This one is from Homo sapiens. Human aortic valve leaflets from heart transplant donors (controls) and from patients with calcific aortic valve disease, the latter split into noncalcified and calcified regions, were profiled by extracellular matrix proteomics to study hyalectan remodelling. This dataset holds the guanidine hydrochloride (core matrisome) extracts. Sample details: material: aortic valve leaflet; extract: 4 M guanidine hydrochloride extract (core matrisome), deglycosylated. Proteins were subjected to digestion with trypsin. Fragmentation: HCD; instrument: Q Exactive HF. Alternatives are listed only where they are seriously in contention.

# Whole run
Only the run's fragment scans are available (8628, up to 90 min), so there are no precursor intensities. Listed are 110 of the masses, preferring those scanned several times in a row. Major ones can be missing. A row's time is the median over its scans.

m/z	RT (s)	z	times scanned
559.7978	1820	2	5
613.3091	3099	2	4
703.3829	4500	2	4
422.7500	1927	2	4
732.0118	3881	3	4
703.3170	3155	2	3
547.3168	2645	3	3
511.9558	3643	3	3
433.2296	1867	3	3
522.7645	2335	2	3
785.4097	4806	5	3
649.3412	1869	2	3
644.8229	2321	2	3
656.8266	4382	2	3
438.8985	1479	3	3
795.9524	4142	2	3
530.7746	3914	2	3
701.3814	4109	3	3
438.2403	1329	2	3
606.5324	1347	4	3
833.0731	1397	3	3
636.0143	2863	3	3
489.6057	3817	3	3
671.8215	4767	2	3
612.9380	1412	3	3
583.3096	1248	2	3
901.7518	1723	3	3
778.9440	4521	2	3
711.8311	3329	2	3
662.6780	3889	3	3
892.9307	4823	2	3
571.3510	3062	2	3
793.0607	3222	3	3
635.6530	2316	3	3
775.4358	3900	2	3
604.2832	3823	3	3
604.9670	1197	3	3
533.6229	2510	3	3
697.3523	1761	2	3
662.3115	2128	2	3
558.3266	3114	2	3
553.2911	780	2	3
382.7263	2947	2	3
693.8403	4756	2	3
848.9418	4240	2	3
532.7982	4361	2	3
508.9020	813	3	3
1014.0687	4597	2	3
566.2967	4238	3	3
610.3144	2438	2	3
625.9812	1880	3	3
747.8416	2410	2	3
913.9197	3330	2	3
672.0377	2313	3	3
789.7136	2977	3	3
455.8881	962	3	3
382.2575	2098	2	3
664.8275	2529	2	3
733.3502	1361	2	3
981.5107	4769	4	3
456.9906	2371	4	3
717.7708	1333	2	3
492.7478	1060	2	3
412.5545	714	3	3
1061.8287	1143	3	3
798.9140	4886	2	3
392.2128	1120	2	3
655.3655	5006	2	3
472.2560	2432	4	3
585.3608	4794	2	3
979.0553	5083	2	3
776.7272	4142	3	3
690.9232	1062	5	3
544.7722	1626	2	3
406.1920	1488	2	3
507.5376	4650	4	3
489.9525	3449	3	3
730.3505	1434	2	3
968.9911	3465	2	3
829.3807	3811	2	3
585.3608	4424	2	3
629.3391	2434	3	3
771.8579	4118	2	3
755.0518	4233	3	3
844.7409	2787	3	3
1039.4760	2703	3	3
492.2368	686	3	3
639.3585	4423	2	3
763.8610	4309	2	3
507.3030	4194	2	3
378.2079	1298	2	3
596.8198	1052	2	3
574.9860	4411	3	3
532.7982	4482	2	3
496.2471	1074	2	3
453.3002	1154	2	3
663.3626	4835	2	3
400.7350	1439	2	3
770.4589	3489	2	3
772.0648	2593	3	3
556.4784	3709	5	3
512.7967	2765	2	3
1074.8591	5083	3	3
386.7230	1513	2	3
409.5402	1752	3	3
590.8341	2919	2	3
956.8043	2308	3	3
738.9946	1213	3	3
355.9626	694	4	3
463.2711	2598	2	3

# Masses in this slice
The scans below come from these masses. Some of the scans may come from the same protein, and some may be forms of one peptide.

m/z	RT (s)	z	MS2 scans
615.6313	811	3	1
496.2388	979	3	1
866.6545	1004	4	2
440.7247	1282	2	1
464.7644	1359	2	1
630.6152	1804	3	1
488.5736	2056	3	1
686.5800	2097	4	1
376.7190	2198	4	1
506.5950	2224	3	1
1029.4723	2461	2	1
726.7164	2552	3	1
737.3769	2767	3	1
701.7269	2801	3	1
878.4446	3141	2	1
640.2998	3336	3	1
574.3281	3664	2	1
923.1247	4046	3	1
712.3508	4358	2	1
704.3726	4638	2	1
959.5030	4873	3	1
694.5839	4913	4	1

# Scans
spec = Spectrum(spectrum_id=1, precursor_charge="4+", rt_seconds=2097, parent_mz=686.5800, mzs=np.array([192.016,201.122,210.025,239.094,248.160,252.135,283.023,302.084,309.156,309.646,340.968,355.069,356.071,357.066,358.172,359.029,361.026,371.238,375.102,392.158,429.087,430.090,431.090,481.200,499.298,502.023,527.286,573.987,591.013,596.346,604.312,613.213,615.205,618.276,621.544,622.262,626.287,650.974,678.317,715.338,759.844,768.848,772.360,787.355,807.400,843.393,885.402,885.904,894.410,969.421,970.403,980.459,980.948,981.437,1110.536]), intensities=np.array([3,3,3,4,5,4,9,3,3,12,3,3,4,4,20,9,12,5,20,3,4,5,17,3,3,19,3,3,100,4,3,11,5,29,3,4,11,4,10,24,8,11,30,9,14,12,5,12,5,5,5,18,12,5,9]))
Annotated peaks:
y6++	309.65
y7+ +P	715.34
y7++	358.17
y8+ +G	772.36
y9+ +A	843.39
y13++	604.31
b14++	626.29
b17++ +PMG	768.85
b20++ +PPG	894.41
b6-NH3+	481.20
b17-H2O++	759.84
b20-H2O++	885.40
b20-NH3++	885.90
int. GPP	252.14
int. GPPG	309.16
Top hit: QGPSGASGERGPP(ox)GPMGPPGLAGPP(ox)GESGR 35%
Source protein: Collagen alpha-1(I) chain (COL1A1, P02452), if the peptide is right

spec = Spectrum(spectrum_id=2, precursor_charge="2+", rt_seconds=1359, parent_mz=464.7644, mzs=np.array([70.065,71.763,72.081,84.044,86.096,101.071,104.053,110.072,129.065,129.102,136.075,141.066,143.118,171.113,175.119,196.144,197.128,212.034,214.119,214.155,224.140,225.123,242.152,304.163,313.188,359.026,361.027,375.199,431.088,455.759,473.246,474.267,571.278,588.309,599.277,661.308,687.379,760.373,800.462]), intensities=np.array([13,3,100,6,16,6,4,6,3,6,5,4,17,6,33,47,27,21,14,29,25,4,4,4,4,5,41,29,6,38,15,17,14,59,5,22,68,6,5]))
Annotated peaks:
y1+ +R	175.12
y2+ +E	304.16
y3+ +A	375.20
y4+ +V	474.27
y5+ +N	588.31
y6+ +V	687.38
y7+ +L	800.46
b2+ +QL	242.15
y5-NH3+	571.28
b2-H2O+	224.14
b2-NH3+	225.12
a1+	101.07
a2+	214.16
precursor-H2O++	455.76
int. VA-CO	143.12
int. VA	171.11
int. VN	214.12
int. VNV	313.19
V immonium	72.08
E-H2O immonium	84.04
L/I immonium	86.10
Top hit: QLVNVAER 99%
Source protein: Collagen alpha-6(VI) chain (COL6A6, A6NMZ7)

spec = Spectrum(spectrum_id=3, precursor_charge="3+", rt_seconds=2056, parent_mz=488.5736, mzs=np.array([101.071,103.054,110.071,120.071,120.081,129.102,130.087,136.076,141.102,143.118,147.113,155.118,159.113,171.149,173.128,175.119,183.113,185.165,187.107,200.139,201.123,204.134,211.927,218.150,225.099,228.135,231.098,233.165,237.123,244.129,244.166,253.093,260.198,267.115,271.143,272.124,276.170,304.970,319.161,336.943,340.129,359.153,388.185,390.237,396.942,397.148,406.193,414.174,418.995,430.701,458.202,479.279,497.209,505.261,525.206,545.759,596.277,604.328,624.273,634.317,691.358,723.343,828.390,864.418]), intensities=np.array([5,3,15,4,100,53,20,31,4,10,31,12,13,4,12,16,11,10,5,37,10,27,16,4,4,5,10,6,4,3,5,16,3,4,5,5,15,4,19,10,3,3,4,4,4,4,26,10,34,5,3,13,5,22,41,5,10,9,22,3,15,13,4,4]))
Annotated peaks: -
Top hit: unidentified

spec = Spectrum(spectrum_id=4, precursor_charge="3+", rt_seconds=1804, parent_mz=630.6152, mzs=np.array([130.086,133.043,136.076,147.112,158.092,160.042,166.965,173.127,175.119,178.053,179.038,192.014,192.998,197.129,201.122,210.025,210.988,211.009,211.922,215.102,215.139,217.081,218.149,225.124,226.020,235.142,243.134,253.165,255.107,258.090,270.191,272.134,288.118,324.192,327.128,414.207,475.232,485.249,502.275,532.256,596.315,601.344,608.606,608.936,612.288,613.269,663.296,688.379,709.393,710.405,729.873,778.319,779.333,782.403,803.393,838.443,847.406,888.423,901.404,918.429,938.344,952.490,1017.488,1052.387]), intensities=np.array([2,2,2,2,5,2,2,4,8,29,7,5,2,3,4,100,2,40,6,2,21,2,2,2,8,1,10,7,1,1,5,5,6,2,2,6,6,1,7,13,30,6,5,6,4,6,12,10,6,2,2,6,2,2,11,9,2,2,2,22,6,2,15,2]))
Annotated peaks:
y1+ +K	147.11
y2+ +A	218.15
y4+ +PC(cam)	475.23
y5+ +G	532.26
y6+ +M	663.30
y7+ +D	778.32
y8+ +C(cam)	938.34
y9+ +N	1052.39
b2+ +LR	270.19
b5+ +PND	596.32
b6+ +I	709.39
b7+ +E	838.44
b8+ +N	952.49
y1-NH3+	130.09
y2-NH3+	201.12
b2-NH3+	253.17
b3-H2O++	175.12
int. PND	327.13
C(cam) immonium	133.04
Top hit: LRPNDIENC(cam)DMGPC(cam)AK 99%
Source protein: Thrombospondin type-1 domain-containing protein 4 (THSD4, Q6ZMP0)

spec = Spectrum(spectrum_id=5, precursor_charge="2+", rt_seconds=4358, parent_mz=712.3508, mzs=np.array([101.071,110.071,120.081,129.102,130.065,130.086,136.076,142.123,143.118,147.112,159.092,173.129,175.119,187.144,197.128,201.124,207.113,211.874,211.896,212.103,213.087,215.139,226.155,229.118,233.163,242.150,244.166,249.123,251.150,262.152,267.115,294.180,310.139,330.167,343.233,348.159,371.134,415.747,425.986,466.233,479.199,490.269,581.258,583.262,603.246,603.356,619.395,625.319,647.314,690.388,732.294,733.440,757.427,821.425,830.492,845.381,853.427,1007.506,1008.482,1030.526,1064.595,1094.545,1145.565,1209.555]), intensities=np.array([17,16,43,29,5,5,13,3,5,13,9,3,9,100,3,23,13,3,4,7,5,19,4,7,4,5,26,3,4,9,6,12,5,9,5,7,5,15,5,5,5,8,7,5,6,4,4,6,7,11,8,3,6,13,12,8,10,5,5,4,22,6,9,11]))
Annotated peaks:
y1+ +K	147.11
y2+ +P	244.17
y3+ +V	343.23
y4+ +M(ox)	490.27
y5+ +I	603.36
y6+ +S	690.39
y7+ +M	821.43
y8+ +W	1007.51
y9+ +S	1094.55
y10+ +D	1209.56
b2+ +TI	215.14
b3+ +D	330.17
y1-H2O+	129.10
y1-NH3+	130.09
y2-H2O+	226.16
y7-CH4SO+	757.43
y10-CH4SO+	1145.57
b2-H2O+	197.13
a2+	187.14
int. SIM(ox)	348.16
int. MSIM(ox)	479.20
W immonium	159.09
Top hit: TIDSWMSIM(ox)VPK 99%
Source protein: Glia-derived nexin (SERPINE2, P07093)

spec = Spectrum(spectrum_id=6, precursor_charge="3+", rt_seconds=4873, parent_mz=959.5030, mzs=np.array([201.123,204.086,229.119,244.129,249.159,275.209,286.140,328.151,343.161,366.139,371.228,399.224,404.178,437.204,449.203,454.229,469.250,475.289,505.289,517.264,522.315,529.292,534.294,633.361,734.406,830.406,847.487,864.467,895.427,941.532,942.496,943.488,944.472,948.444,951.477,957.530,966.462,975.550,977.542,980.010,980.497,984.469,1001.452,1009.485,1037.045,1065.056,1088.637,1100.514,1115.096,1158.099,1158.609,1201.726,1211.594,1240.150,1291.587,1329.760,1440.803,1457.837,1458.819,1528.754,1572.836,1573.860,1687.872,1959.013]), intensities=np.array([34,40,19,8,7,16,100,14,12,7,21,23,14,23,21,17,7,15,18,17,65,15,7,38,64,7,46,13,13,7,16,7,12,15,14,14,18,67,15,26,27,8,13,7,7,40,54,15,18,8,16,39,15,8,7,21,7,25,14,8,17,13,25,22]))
Annotated peaks:
y2+ +KK	275.21
y4+ +AE	475.29
y6+ +GT	633.36
y7+ +T	734.41
y8+ +I	847.49
y9+ +Q	975.55
y10+ +I	1088.64
y11+ +L	1201.73
y12+ +Q	1329.76
y13+ +Q	1457.84
y14+ +D	1572.84
y15+ +D	1687.87
y17++ +DV	951.48
y18+ +G	1959.01
y18++	980.01
y20++ +GI	1065.06
y22++ +SV	1158.10
b3+ +GID	286.14
b4+ +I	399.22
y9-H2O+	957.53
y13-NH3+	1440.80
y17-H2O++	942.50
a4+	371.23
int. ID-CO	201.12
int. ID	229.12
int. SVG	244.13
int. GIGD	343.16
y22++ iso1	1158.61
Top hit: GIDIYSVGIGDVDDQQLIQITGTAEKK 99%
Source protein: Collagen alpha-6(VI) chain (COL6A6, A6NMZ7)

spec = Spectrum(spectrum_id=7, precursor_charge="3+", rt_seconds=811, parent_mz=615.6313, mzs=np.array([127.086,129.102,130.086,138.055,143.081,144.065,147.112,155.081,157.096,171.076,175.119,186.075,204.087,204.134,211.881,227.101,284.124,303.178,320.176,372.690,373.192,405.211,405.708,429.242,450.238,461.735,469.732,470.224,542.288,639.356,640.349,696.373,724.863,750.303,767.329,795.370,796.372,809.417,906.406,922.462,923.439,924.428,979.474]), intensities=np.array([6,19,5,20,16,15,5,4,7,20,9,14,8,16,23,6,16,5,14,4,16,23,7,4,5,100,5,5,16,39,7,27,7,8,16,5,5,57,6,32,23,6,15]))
Annotated peaks:
y1+ +K	147.11
y2+ +G	204.13
y5+ +GPA	429.24
y6+ +P(ox)	542.29
y7+ +P	639.36
y7++	320.18
y8+ +G	696.37
y9+ +P(ox)	809.42
y9++	405.21
y10+ +P(ox)	922.46
y10++	461.74
y11+ +G	979.47
y18++	796.37
b2+ +VG	157.10
b9+	795.37
b11+ +AG	923.44
y1-NH3+	130.09
b11-NH3+	906.41
a2+	129.10
int. GP-CO	127.09
int. P(ox)G-CO	143.08
int. GP	155.08
int. P(ox)G	171.08
int. P(ox)P(ox)	227.10
int. P(ox)GP(ox)	284.12
Top hit: VGPP(ox)GP(ox)SGNAGP(ox)P(ox)GPP(ox)GPAGK 55%; or VGP(ox)P(ox)GPSGNAGP(ox)P(ox)GPP(ox)GPAGK 10%
The doubt is over which residue is modified.
Source protein: Collagen alpha-1(I) chain (COL1A1, P02452), if the peptide is right

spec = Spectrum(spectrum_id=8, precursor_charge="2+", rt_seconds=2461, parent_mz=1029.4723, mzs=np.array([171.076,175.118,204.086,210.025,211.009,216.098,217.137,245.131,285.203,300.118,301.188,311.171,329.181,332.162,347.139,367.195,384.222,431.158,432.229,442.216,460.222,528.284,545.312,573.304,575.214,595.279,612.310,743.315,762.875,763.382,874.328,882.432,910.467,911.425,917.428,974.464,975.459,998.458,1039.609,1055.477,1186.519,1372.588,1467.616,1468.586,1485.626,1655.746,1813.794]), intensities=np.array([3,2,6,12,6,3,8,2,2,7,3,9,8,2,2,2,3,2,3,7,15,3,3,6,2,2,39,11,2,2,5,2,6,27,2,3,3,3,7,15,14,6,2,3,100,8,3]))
Annotated peaks:
y1+ +R	175.12
y6+	612.31
y9+ +P(ox)GE	911.43
y10+ +S	998.46
y11+ +G	1055.48
y12+ +M	1186.52
y14+ +GE	1372.59
y15+ +P(ox)	1485.63
y15++	743.32
y17+ +GL	1655.75
y19+ +SA	1813.79
b2+ +MI	245.13
b3+ +S	332.16
b5+ +AG	460.22
b6+ +L	573.30
y6-NH3+	595.28
y15-H2O+	1467.62
y15-NH3+	1468.59
b5-H2O+	442.22
a2+	217.14
a5+	432.23
a6+	545.31
int. P(ox)G	171.08
int. SAG	216.10
int. P(ox)GE	300.12
int. ISAG	329.18
int. P(ox)GEM	431.16
int. P(ox)GEMGS	575.21
Top hit: MISAGLP(ox)GEMGSP(ox)GEP(ox)GPP(ox)GR 65%
Source protein: Collagen alpha-6(VI) chain (COL6A6, A6NMZ7), if the peptide is right

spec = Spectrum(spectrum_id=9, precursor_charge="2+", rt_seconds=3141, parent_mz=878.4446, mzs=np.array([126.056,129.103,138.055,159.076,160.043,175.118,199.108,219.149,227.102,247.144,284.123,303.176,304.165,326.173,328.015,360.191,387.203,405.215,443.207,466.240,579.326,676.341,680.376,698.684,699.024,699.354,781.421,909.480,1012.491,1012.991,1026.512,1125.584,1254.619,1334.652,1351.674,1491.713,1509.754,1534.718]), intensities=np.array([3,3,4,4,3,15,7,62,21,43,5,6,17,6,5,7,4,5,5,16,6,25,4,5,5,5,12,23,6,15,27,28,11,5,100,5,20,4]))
Annotated peaks:
y1+ +R	175.12
y3+ +ET	405.22
b10+	1254.62
b11+ +P	1351.67
b11++	676.34
y3-H2O+	387.20
b11-NH3+	1334.65
Top hit: (ac)-MSLKPFTYPFPETR 25%; or C(cam)PYTKYQIRELER 15%
More than one peptide fits the precursor and some of the fragments.
Source protein: Membrane-anchored junction protein (MAJIN, Q3KP22), if the peptide is right

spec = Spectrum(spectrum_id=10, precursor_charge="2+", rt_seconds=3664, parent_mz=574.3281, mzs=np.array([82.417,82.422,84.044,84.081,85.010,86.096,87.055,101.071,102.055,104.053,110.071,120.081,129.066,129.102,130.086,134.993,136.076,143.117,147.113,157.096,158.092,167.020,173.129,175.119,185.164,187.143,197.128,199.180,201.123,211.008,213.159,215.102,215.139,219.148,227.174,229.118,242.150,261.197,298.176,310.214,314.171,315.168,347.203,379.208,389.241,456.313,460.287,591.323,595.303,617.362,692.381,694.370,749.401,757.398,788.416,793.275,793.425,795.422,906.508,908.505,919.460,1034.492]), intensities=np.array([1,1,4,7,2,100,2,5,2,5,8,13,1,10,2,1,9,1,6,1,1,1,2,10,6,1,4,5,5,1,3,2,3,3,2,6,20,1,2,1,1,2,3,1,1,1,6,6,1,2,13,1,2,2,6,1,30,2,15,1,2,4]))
Annotated peaks:
y1+ +R	175.12
y3+ +AT	347.20
y4+ +L	460.29
y5+ +M	591.32
y6+ +T	692.38
y7+ +T	793.43
y8+ +L	906.51
b2+ +GA	129.07
b3+ +I	242.15
y1-NH3+	158.09
a2+	101.07
int. LT-CO	187.14
int. LT-H2O	197.13
int. IL-CO	199.18
int. LT	215.14
int. IL	227.17
L/I immonium	86.10
M immonium	104.05
Top hit: GAILTTMLATR 99%
Source protein: Calcium/calmodulin-dependent protein kinase type II subunit delta (CAMK2D, Q13557) (or a close relative)

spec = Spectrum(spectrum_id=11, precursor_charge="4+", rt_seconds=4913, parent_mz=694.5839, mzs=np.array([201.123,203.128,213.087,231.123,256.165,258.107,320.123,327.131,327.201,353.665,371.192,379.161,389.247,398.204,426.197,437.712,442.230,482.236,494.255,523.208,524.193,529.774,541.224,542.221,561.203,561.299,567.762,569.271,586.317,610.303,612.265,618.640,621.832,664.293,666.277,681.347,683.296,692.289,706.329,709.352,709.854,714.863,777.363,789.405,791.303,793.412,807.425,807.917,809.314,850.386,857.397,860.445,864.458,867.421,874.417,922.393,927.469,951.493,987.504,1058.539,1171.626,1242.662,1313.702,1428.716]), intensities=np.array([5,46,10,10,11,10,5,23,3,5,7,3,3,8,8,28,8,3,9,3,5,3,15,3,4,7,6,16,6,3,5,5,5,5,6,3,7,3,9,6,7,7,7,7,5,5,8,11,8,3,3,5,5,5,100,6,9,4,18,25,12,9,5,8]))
Annotated peaks:
y4+	482.24
y5+ +S	569.27
y6+ +H	706.33
y6++	353.67
y7+ +A	777.36
y8+ +P	874.42
y8++	437.71
y9+ +L	987.50
y9++	494.26
y10+ +A	1058.54
y10++	529.77
y11+ +L	1171.63
y11++	586.32
y12+ +A	1242.66
y12++	621.83
y13+ +A	1313.70
y14+ +D	1428.72
y14++	714.86
y18++	927.47
y18+++	618.64
y8-NH3+	857.40
a2+	201.12
int. PD	213.09
int. AAL	256.17
int. DAA	258.11
int. DGF	320.12
int. PDN	327.13
int. AALA	327.20
int. DAAL	371.19
int. PDNV	426.20
int. PDNVD	541.22
int. PDNVDA	612.27
Top hit: N(deam)ISDGFDGIPDNVDAALALPAHSYSGR picked at isotope +2 60%; or NISDGFDGIPDNVDAALALPAHSYSGR picked at isotope +3 15%; or NISDGFDGIPDN(deam)VDAALALPAHSYSGR picked at isotope +2 10%
A deamidated peptide is hard to tell from a heavier isotope of the unmodified one.
Source protein: Vitronectin (VTN, P04004)

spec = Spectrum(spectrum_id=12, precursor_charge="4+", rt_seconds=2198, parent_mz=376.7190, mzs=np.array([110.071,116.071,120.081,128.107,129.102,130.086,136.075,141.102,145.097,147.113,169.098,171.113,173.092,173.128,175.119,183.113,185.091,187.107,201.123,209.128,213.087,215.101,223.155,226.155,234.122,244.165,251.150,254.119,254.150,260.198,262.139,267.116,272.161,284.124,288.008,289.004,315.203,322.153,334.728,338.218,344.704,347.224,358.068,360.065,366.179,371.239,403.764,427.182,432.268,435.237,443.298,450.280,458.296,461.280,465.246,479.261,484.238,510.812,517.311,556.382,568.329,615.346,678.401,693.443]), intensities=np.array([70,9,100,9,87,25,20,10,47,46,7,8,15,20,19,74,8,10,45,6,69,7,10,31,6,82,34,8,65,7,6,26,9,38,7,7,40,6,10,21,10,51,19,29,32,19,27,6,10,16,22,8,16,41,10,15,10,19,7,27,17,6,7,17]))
Annotated peaks:
y1+ +K	147.11
y2+ +P	244.17
y3+ +A	315.20
y4+ +K	443.30
y5+ +L	556.38
y6+ +H	693.44
y6++	347.22
y7++ +L	403.76
y8++ +D	461.28
y9++ +V	510.81
y10++ +D	568.33
b2+ +VT	201.12
b3+ +A	272.16
b5+ +PD	484.24
y1-H2O+	129.10
y1-NH3+	130.09
y2-H2O+	226.16
b2-H2O+	183.11
b3-H2O+	254.15
a2+	173.13
int. AP-CO	141.10
int. TA-CO	145.10
int. AP	169.10
int. TA	173.09
int. PD-CO	185.09
int. DV-CO	187.11
int. PD	213.09
int. DV	215.10
int. LH-CO	223.16
int. LH	251.15
int. APD	284.12
int. DLH	366.18
int. PDVD	427.18
int. HLKA	450.28
int. VDLH	465.25
int. DLHL	479.26
H immonium	110.07
Top hit: VTAPDVDLHLKAPK 99%
Source protein: Neuroblast differentiation-associated protein AHNAK (AHNAK, Q09666)

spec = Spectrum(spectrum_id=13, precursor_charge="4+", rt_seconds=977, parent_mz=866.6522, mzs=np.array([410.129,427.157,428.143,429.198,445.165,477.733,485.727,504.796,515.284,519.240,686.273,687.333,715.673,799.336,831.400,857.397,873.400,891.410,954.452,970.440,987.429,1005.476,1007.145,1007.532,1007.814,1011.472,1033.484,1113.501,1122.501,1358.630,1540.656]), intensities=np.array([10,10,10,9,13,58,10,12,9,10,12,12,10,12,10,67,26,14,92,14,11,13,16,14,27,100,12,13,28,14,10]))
Annotated peaks:
y5+	519.24
y7+ +PA	687.33
y9+ +P(ox)G	857.40
y9++	429.20
y10+ +P	954.45
y10++	477.73
y11+ +G	1011.47
y33+++	1007.15
b5+	445.17
b8+ +P(ox)GA	686.27
b9+ +P(ox)	799.34
b25++	1113.50
y12-NH3+	1122.50
b5-H2O+	427.16
b5-NH3+	428.14
Top hit: GNSGEP(ox)GAP(ox)GSKGDTGAKGEP(ox)GP(ox)VGVQGPP(ox)GPAGEEGK 35%
Source protein: Collagen alpha-1(I) chain (COL1A1, P02452), if the peptide is right

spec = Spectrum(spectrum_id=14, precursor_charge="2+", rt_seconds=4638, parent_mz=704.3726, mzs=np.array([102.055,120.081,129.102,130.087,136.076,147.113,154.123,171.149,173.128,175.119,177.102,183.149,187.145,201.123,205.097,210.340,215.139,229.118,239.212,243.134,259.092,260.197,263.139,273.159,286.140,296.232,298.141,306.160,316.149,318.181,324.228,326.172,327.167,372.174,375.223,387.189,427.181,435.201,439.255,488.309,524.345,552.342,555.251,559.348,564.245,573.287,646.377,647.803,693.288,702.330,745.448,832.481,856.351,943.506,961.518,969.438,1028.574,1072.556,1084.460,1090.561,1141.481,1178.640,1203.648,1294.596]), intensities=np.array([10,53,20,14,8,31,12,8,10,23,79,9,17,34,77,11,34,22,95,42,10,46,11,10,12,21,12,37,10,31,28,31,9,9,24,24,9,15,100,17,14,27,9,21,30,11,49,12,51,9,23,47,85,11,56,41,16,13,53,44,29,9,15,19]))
Annotated peaks:
y1+ +K	147.11
y2+ +I	260.20
y3+ +D	375.22
y4+ +L	488.31
y5+ +A	559.35
y6+ +S	646.38
y7+ +V	745.45
y8+ +S	832.48
y9+ +E	961.52
y10+ +E	1090.56
y11+ +L	1203.65
b2+ +GF	205.10
b3+ +L	318.18
y1-H2O+	129.10
y1-NH3+	130.09
y9-H2O+	943.51
y10-H2O+	1072.56
a2+	177.10
int. ESV-H2O	298.14
int. ESV	316.15
int. LEE	372.17
int. SALD	387.19
E immonium	102.06
F immonium	120.08
Top hit: GFLEESVSALDIK 99%
Source protein: Collagen alpha-6(VI) chain (COL6A6, A6NMZ7)

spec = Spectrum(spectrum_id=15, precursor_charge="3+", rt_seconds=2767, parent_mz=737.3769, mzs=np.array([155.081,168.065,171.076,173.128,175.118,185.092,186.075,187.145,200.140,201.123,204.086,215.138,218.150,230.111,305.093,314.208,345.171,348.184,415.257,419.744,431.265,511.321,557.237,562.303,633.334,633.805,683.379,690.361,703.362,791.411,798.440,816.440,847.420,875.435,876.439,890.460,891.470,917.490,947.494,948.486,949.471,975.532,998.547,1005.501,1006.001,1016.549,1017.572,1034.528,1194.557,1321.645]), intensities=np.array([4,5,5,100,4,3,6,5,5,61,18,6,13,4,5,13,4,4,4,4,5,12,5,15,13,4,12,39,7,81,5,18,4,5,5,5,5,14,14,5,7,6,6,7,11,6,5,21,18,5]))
Annotated peaks:
y2+ +AK	218.15
y4+ +NV	431.27
y5+ +M	562.30
y6+ +A	633.33
y7+ +G	690.36
y8+ +T	791.41
y9+ +V	890.46
y10+ +G	947.49
y11+ +S	1034.53
y12+ +C(cam)	1194.56
y20++	1005.50
b2+ +TV	201.12
b3+ +L	314.21
b4+ +T	415.26
b8+	816.44
b9+ +T	917.49
b10+ +V	1016.55
y2-H2O+	200.14
b8-H2O+	798.44
b10-H2O+	998.55
a2+	173.13
int. LT-CO	187.15
int. LT	215.14
int. TGA	230.11
int. C(cam)SG	305.09
y9+ iso1	891.47
y20++ iso1	1006.00
Top hit: TVLTGTKDTVC(cam)SGVTGAMNVAK 99%
Source protein: Perilipin-4 (PLIN4, Q96Q06)

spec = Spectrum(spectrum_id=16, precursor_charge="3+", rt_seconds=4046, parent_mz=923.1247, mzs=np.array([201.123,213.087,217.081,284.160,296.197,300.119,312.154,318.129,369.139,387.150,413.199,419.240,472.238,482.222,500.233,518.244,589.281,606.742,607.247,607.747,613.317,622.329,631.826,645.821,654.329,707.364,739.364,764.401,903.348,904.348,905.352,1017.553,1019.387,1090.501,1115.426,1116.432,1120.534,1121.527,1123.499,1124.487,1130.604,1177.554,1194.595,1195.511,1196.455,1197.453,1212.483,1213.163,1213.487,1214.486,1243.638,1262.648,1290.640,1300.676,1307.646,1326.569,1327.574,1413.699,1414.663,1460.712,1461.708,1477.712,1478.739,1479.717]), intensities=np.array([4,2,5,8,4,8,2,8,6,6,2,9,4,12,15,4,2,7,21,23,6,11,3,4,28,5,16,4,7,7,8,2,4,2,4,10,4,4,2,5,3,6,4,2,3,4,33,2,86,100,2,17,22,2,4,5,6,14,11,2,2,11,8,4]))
Annotated peaks:
y3+ +PFR	419.24
y10+	1194.60
y11+ +P(ox)	1307.65
y11++	654.33
y13+ +P(ox)G	1477.71
y13++	739.36
b8+	764.40
b12+	1120.53
b13+ +G	1177.55
b13++	589.28
b14+ +L	1290.64
b14++	645.82
b16+ +P(ox)G	1460.71
y9-CH4SO+	1017.55
y10-CH4SO+	1130.60
y11-CH4SO+	1243.64
y11-CH4SO++	622.33
y13-CH4SO++	707.36
a14+	1262.65
b16+ iso1	1461.71
Top hit: GPP(ox)GRP(ox)GLP(ox)GADGLP(ox)GP(ox)P(ox)GTMLM(ox)LPFR 20%; or GPP(ox)GRP(ox)GLP(ox)GADGLP(ox)GP(ox)P(ox)GTM(ox)LMLPFR 10%
The doubt is over which residue is modified.
Source protein: Collagen alpha-1(V) chain (COL5A1, P20908) (or a close relative), if the peptide is right

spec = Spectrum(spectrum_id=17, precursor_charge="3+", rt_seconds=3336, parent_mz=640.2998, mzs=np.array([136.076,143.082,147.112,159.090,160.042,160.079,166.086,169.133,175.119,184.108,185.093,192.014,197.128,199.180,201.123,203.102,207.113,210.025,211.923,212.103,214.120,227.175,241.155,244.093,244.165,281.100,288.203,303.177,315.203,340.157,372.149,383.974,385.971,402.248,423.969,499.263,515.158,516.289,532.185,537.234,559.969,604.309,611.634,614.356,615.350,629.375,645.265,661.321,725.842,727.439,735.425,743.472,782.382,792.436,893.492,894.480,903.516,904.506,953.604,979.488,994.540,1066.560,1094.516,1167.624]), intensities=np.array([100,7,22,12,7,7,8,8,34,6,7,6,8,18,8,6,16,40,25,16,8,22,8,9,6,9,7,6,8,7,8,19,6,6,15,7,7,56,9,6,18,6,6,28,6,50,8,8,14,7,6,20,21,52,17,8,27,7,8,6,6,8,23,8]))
Annotated peaks:
y1+ +R	175.12
y2+ +Q	303.18
y3+ +V	402.25
y4+ +N	516.29
y5+ +L	629.38
y6+ +Y	792.44
y7+ +T	893.49
y8+ +T	994.54
b2+ +QD	244.09
b3+ +Q	372.15
b4+ +C(cam)	532.19
b5+ +I	645.27
y4-NH3+	499.26
b4-NH3+	515.16
Y immonium	136.08
Top hit: QDQC(cam)IYN(deam)TTYLNVQR picked at isotope +2 85%
Source protein: Alpha-1-acid glycoprotein 1 (ORM1, P02763)

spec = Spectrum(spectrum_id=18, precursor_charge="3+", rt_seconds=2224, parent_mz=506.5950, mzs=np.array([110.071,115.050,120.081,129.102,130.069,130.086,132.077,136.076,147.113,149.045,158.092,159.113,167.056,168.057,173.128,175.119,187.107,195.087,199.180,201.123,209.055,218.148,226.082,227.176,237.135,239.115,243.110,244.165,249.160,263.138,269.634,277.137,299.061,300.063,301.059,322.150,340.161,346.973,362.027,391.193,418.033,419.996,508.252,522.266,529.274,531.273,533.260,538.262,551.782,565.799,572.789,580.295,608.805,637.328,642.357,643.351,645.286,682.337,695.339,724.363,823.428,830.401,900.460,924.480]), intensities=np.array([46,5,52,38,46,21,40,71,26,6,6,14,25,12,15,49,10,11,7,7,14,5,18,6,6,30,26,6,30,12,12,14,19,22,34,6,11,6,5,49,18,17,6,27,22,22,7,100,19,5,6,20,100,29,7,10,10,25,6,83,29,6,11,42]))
Annotated peaks:
y1+ +R	175.12
y3+ +SE	391.19
y4+ +F	538.26
y4++	269.63
y5+ +V	637.33
y6+ +S	724.36
y7+ +V	823.43
y8+ +T	924.48
y9++ +H	531.27
b2+ +NQ	243.11
y1-NH3+	158.09
y9-H2O++	522.27
y10-H2O++	572.79
b2-NH3+	226.08
int. VS-CO	159.11
int. TV-CO	173.13
int. VS	187.11
int. TV	201.12
int. TH	239.12
int. THT-H2O	322.15
int. THT	340.16
H immonium	110.07
F immonium	120.08
Top hit: NQITHTVSVFSER 99%
Source protein: Collagen alpha-6(VI) chain (COL6A6, A6NMZ7)

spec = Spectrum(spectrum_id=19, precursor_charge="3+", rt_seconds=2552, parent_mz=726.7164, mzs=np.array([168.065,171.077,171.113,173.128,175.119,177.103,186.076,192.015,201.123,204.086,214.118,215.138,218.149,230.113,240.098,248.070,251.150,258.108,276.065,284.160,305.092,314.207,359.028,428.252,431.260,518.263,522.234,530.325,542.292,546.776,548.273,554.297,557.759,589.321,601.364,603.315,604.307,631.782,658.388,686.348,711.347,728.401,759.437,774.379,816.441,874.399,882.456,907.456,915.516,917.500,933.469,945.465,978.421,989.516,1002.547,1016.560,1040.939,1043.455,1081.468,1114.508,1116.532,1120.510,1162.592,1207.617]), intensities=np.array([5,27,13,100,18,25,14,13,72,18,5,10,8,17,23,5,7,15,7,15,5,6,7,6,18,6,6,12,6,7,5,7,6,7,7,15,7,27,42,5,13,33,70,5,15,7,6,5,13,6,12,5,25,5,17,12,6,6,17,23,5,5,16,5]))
Annotated peaks:
y2+ +AK	218.15
y4+ +NV	431.26
y5+ +V	530.33
y6+ +A	601.36
y7+ +G	658.39
y8+ +T	759.44
y10+ +GV	915.52
y11+ +S	1002.55
y12+ +C(cam)	1162.59
y18++	882.46
y20++ +LT	989.52
b2+ +TV	201.12
b3+ +L	314.21
b8+	816.44
b9+ +T	917.50
b10+ +V	1016.56
a2+	173.13
int. AV	171.11
int. VN	214.12
int. LT	215.14
int. TGA	230.11
int. C(cam)S	248.07
int. C(cam)SG	305.09
Top hit: TVLTGTKDTVC(cam)SGVTGAVNVAK 99%
Source protein: Perilipin-4 (PLIN4, Q96Q06)

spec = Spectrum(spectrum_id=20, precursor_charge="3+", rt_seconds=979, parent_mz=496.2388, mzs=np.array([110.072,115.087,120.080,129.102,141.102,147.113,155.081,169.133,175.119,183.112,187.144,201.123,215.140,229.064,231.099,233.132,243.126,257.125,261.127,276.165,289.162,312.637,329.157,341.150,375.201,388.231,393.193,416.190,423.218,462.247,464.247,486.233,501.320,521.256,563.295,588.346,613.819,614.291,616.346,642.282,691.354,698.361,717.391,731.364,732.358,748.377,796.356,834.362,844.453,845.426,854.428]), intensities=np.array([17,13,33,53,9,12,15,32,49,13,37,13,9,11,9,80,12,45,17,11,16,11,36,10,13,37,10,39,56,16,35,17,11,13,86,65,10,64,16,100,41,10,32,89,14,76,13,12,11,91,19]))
Annotated peaks:
y1+ +R	175.12
y2+ +T	276.17
y3+ +W	462.25
y4+ +T	563.30
y5+ +Q	691.35
y6+ +G	748.38
y7+ +P	845.43
y7++	423.22
b3+ +GDR	329.16
b4+ +S	416.19
b5++ +P	257.13
b6+ +E	642.28
b8+ +PG	796.36
b6-H2O++	312.64
a6+	614.29
int. PG	155.08
Top hit: GDRSPEPGQTWTR 99%
Source protein: Neuroblast differentiation-associated protein AHNAK (AHNAK, Q09666)
Another precursor seems to contribute: M(ox)LDLQNNK, charge 2, m/z 496.25; its peaks: y1+ 147.11, b2+ 261.13, y3+ 375.20, y5+ 616.35, y6+ 731.36, y7+ 844.45

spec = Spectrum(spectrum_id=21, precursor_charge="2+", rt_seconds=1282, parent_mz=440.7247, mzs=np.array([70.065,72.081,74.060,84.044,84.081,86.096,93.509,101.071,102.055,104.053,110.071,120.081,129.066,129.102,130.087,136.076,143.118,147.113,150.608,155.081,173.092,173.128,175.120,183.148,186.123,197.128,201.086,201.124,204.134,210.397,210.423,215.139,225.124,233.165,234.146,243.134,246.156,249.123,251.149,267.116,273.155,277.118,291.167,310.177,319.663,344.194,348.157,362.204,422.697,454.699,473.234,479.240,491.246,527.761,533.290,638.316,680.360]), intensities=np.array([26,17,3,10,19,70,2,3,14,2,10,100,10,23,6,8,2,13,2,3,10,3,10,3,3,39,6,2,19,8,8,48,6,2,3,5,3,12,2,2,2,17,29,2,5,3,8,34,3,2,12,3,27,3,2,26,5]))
Annotated peaks:
y1+ +K	147.11
y2+ +S	234.15
y3+ +Q	362.20
y4+ +E	491.25
y5+ +F	638.32
y5++	319.66
b2+ +EL	243.13
y1-H2O+	129.10
y1-NH3+	130.09
y3-H2O+	344.19
y4-H2O+	473.23
b2-H2O+	225.12
a1+	102.06
a2+	215.14
int. FE-CO	249.12
int. FE	277.12
E-H2O immonium	84.04
K-NH3 immonium	84.08
L/I immonium	86.10
Q immonium	101.07
F immonium	120.08
Top hit: ELFEQSK 98%
Source protein: Centrosome-associated protein ALMS1 (ALMS1, Q8TCU4)

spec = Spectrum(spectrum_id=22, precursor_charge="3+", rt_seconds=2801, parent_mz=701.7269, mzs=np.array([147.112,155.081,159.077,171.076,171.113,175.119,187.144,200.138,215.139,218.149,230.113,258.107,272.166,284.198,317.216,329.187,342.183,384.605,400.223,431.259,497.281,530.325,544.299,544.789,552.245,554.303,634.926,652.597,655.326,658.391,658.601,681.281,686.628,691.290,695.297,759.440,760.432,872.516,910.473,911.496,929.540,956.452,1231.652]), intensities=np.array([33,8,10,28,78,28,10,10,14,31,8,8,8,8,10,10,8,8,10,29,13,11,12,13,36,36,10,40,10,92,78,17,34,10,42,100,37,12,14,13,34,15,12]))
Annotated peaks:
y1+ +K	147.11
y2+ +A	218.15
y3+ +V	317.22
y4+ +N	431.26
y5+ +V	530.33
y7+ +GA	658.39
y8+ +T	759.44
y9+ +L	872.52
y10+ +G	929.54
b2+ +AV	171.11
b3+ +L	284.20
b13+	1231.65
y2-H2O+	200.14
int. TG	159.08
int. LT-CO	187.14
int. LT	215.14
int. TGA	230.11
Top hit: AVLTGTKDTVSTGLTGAVNVAK 99%
Source protein: Perilipin-4 (PLIN4, Q96Q06)

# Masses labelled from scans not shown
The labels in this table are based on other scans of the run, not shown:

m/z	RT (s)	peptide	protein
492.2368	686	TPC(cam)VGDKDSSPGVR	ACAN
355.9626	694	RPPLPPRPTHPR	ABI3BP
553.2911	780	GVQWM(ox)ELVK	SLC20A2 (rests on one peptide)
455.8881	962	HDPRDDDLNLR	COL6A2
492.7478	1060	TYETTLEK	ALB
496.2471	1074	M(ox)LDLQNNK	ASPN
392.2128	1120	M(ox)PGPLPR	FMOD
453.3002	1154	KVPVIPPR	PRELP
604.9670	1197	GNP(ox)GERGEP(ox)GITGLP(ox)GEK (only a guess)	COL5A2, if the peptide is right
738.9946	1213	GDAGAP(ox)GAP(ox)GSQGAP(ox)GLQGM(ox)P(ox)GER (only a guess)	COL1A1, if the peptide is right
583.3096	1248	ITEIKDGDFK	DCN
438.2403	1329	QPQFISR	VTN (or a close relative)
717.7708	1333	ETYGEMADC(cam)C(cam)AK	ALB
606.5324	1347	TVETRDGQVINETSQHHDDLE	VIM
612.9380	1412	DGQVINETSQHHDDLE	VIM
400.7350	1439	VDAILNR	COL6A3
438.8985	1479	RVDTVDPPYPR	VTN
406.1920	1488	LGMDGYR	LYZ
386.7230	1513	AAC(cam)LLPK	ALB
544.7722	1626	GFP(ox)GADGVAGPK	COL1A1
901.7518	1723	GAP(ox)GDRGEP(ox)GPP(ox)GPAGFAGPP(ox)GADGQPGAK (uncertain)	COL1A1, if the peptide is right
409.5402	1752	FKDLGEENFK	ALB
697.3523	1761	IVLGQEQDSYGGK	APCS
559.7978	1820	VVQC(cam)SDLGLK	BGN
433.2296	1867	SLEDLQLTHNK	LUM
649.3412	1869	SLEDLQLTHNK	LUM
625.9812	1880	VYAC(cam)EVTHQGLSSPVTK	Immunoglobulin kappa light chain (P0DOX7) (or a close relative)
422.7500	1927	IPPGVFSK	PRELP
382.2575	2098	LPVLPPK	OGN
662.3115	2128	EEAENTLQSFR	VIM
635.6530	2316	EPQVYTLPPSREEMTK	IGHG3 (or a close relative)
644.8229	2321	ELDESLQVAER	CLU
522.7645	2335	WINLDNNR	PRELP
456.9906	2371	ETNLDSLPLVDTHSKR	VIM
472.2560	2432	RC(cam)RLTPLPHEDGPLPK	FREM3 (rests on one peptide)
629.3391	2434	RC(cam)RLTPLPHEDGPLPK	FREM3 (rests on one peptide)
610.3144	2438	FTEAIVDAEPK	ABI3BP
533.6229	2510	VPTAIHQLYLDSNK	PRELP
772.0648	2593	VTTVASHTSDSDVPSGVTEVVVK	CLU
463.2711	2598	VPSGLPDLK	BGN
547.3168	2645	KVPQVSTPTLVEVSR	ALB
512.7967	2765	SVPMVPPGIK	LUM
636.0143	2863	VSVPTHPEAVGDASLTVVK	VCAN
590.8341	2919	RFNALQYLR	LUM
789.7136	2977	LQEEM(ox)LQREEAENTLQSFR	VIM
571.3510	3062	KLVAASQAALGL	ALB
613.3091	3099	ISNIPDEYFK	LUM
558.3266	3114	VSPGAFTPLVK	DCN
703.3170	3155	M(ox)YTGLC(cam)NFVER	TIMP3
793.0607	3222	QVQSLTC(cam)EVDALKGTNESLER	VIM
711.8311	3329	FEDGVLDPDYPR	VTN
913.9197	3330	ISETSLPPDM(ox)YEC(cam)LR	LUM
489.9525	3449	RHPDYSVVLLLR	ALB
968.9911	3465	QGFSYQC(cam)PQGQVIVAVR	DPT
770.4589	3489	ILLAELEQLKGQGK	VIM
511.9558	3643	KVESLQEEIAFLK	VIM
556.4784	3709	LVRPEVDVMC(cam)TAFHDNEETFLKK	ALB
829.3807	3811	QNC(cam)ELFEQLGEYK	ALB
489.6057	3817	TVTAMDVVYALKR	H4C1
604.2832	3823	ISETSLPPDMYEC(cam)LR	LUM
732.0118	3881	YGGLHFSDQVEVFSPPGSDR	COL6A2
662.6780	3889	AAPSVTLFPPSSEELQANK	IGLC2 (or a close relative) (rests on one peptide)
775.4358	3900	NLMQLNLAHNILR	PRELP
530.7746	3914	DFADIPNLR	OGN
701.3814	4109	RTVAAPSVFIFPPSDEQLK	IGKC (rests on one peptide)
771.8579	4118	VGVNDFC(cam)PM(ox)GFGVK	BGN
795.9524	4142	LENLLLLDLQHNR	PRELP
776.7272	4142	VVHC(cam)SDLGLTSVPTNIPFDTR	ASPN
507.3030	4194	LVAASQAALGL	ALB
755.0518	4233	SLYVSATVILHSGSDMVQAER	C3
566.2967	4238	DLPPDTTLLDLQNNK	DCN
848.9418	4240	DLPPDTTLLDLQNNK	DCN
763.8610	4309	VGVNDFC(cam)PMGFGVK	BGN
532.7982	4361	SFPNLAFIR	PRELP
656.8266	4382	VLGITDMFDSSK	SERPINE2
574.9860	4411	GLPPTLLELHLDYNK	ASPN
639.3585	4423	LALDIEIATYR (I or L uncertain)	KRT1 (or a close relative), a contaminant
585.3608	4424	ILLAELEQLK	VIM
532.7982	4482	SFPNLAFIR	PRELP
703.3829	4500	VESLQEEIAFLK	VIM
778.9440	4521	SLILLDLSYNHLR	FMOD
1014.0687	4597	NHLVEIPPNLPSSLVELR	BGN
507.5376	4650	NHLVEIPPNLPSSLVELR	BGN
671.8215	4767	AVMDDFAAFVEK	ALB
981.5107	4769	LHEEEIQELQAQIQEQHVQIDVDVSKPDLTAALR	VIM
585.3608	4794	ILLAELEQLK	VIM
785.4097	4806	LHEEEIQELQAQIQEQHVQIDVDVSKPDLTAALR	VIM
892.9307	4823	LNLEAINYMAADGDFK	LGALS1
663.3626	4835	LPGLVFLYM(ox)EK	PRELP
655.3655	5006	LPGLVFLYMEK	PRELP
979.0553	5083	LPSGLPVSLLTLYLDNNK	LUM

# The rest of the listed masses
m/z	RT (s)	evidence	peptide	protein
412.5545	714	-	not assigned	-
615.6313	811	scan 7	VGPP(ox)GP(ox)SGNAGP(ox)P(ox)GPP(ox)GPAGK (uncertain)	COL1A1, if the peptide is right
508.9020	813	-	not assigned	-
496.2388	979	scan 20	GDRSPEPGQTWTR	AHNAK
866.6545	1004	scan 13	GNSGEP(ox)GAP(ox)GSKGDTGAKGEP(ox)GP(ox)VGVQGPP(ox)GPAGEEGK (only a guess)	COL1A1, if the peptide is right
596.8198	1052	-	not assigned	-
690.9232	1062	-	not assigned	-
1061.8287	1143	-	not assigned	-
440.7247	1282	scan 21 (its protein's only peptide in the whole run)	ELFEQSK	ALMS1 (rests on one peptide)
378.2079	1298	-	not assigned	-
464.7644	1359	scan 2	QLVNVAER	COL6A6
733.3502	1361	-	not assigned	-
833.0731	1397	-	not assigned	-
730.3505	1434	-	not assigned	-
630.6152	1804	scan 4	LRPNDIENC(cam)DMGPC(cam)AK	THSD4
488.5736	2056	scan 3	not assigned	-
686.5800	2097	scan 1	QGPSGASGERGPP(ox)GPMGPPGLAGPP(ox)GESGR (only a guess)	COL1A1, if the peptide is right
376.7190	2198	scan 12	VTAPDVDLHLKAPK	AHNAK
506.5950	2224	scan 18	NQITHTVSVFSER	COL6A6
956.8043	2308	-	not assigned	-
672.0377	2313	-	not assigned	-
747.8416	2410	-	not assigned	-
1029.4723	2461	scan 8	MISAGLP(ox)GEMGSP(ox)GEP(ox)GPP(ox)GR (uncertain)	COL6A6, if the peptide is right
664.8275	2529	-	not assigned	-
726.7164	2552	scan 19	TVLTGTKDTVC(cam)SGVTGAVNVAK	PLIN4
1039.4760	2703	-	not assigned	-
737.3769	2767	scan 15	TVLTGTKDTVC(cam)SGVTGAMNVAK	PLIN4
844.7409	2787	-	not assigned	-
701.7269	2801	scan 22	AVLTGTKDTVSTGLTGAVNVAK	PLIN4
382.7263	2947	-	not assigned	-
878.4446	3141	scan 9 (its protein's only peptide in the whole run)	(ac)-MSLKPFTYPFPETR (only a guess)	MAJIN, if the peptide is right (rests on one peptide)
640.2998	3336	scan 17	QDQC(cam)IYN(deam)TTYLNVQR picked at isotope +2	ORM1
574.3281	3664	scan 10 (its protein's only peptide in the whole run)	GAILTTMLATR	CAMK2D (or a close relative) (rests on one peptide)
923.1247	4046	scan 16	GPP(ox)GRP(ox)GLP(ox)GADGLP(ox)GP(ox)P(ox)GTMLM(ox)LPFR (only a guess)	COL5A1 (or a close relative), if the peptide is right
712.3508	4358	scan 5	TIDSWMSIM(ox)VPK	SERPINE2
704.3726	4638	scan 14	GFLEESVSALDIK	COL6A6
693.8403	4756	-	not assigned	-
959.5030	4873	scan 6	GIDIYSVGIGDVDDQQLIQITGTAEKK	COL6A6
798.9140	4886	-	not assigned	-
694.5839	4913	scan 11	N(deam)ISDGFDGIPDNVDAALALPAHSYSGR picked at isotope +2 (uncertain)	VTN
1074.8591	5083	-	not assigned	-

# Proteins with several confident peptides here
- Scans 2, 6, 14 and 18: 4 peptides of Collagen alpha-6(VI) chain (COL6A6, A6NMZ7). These scans cover residues 250-262, 409-421, 1129-1155 and 1374-1381 of its 2263 residues. Scan 8 may belong here too.
- Scans 12 and 20: 2 peptides of Neuroblast differentiation-associated protein AHNAK (AHNAK, Q09666). These scans cover residues 90-102 and 4916-4929 of its 5890 residues.
- Scans 15, 19 and 22: 3 peptides of Perilipin-4 (PLIN4, Q96Q06). These scans cover residues 163-184, 262-283 and 922-943 of its 1371 residues.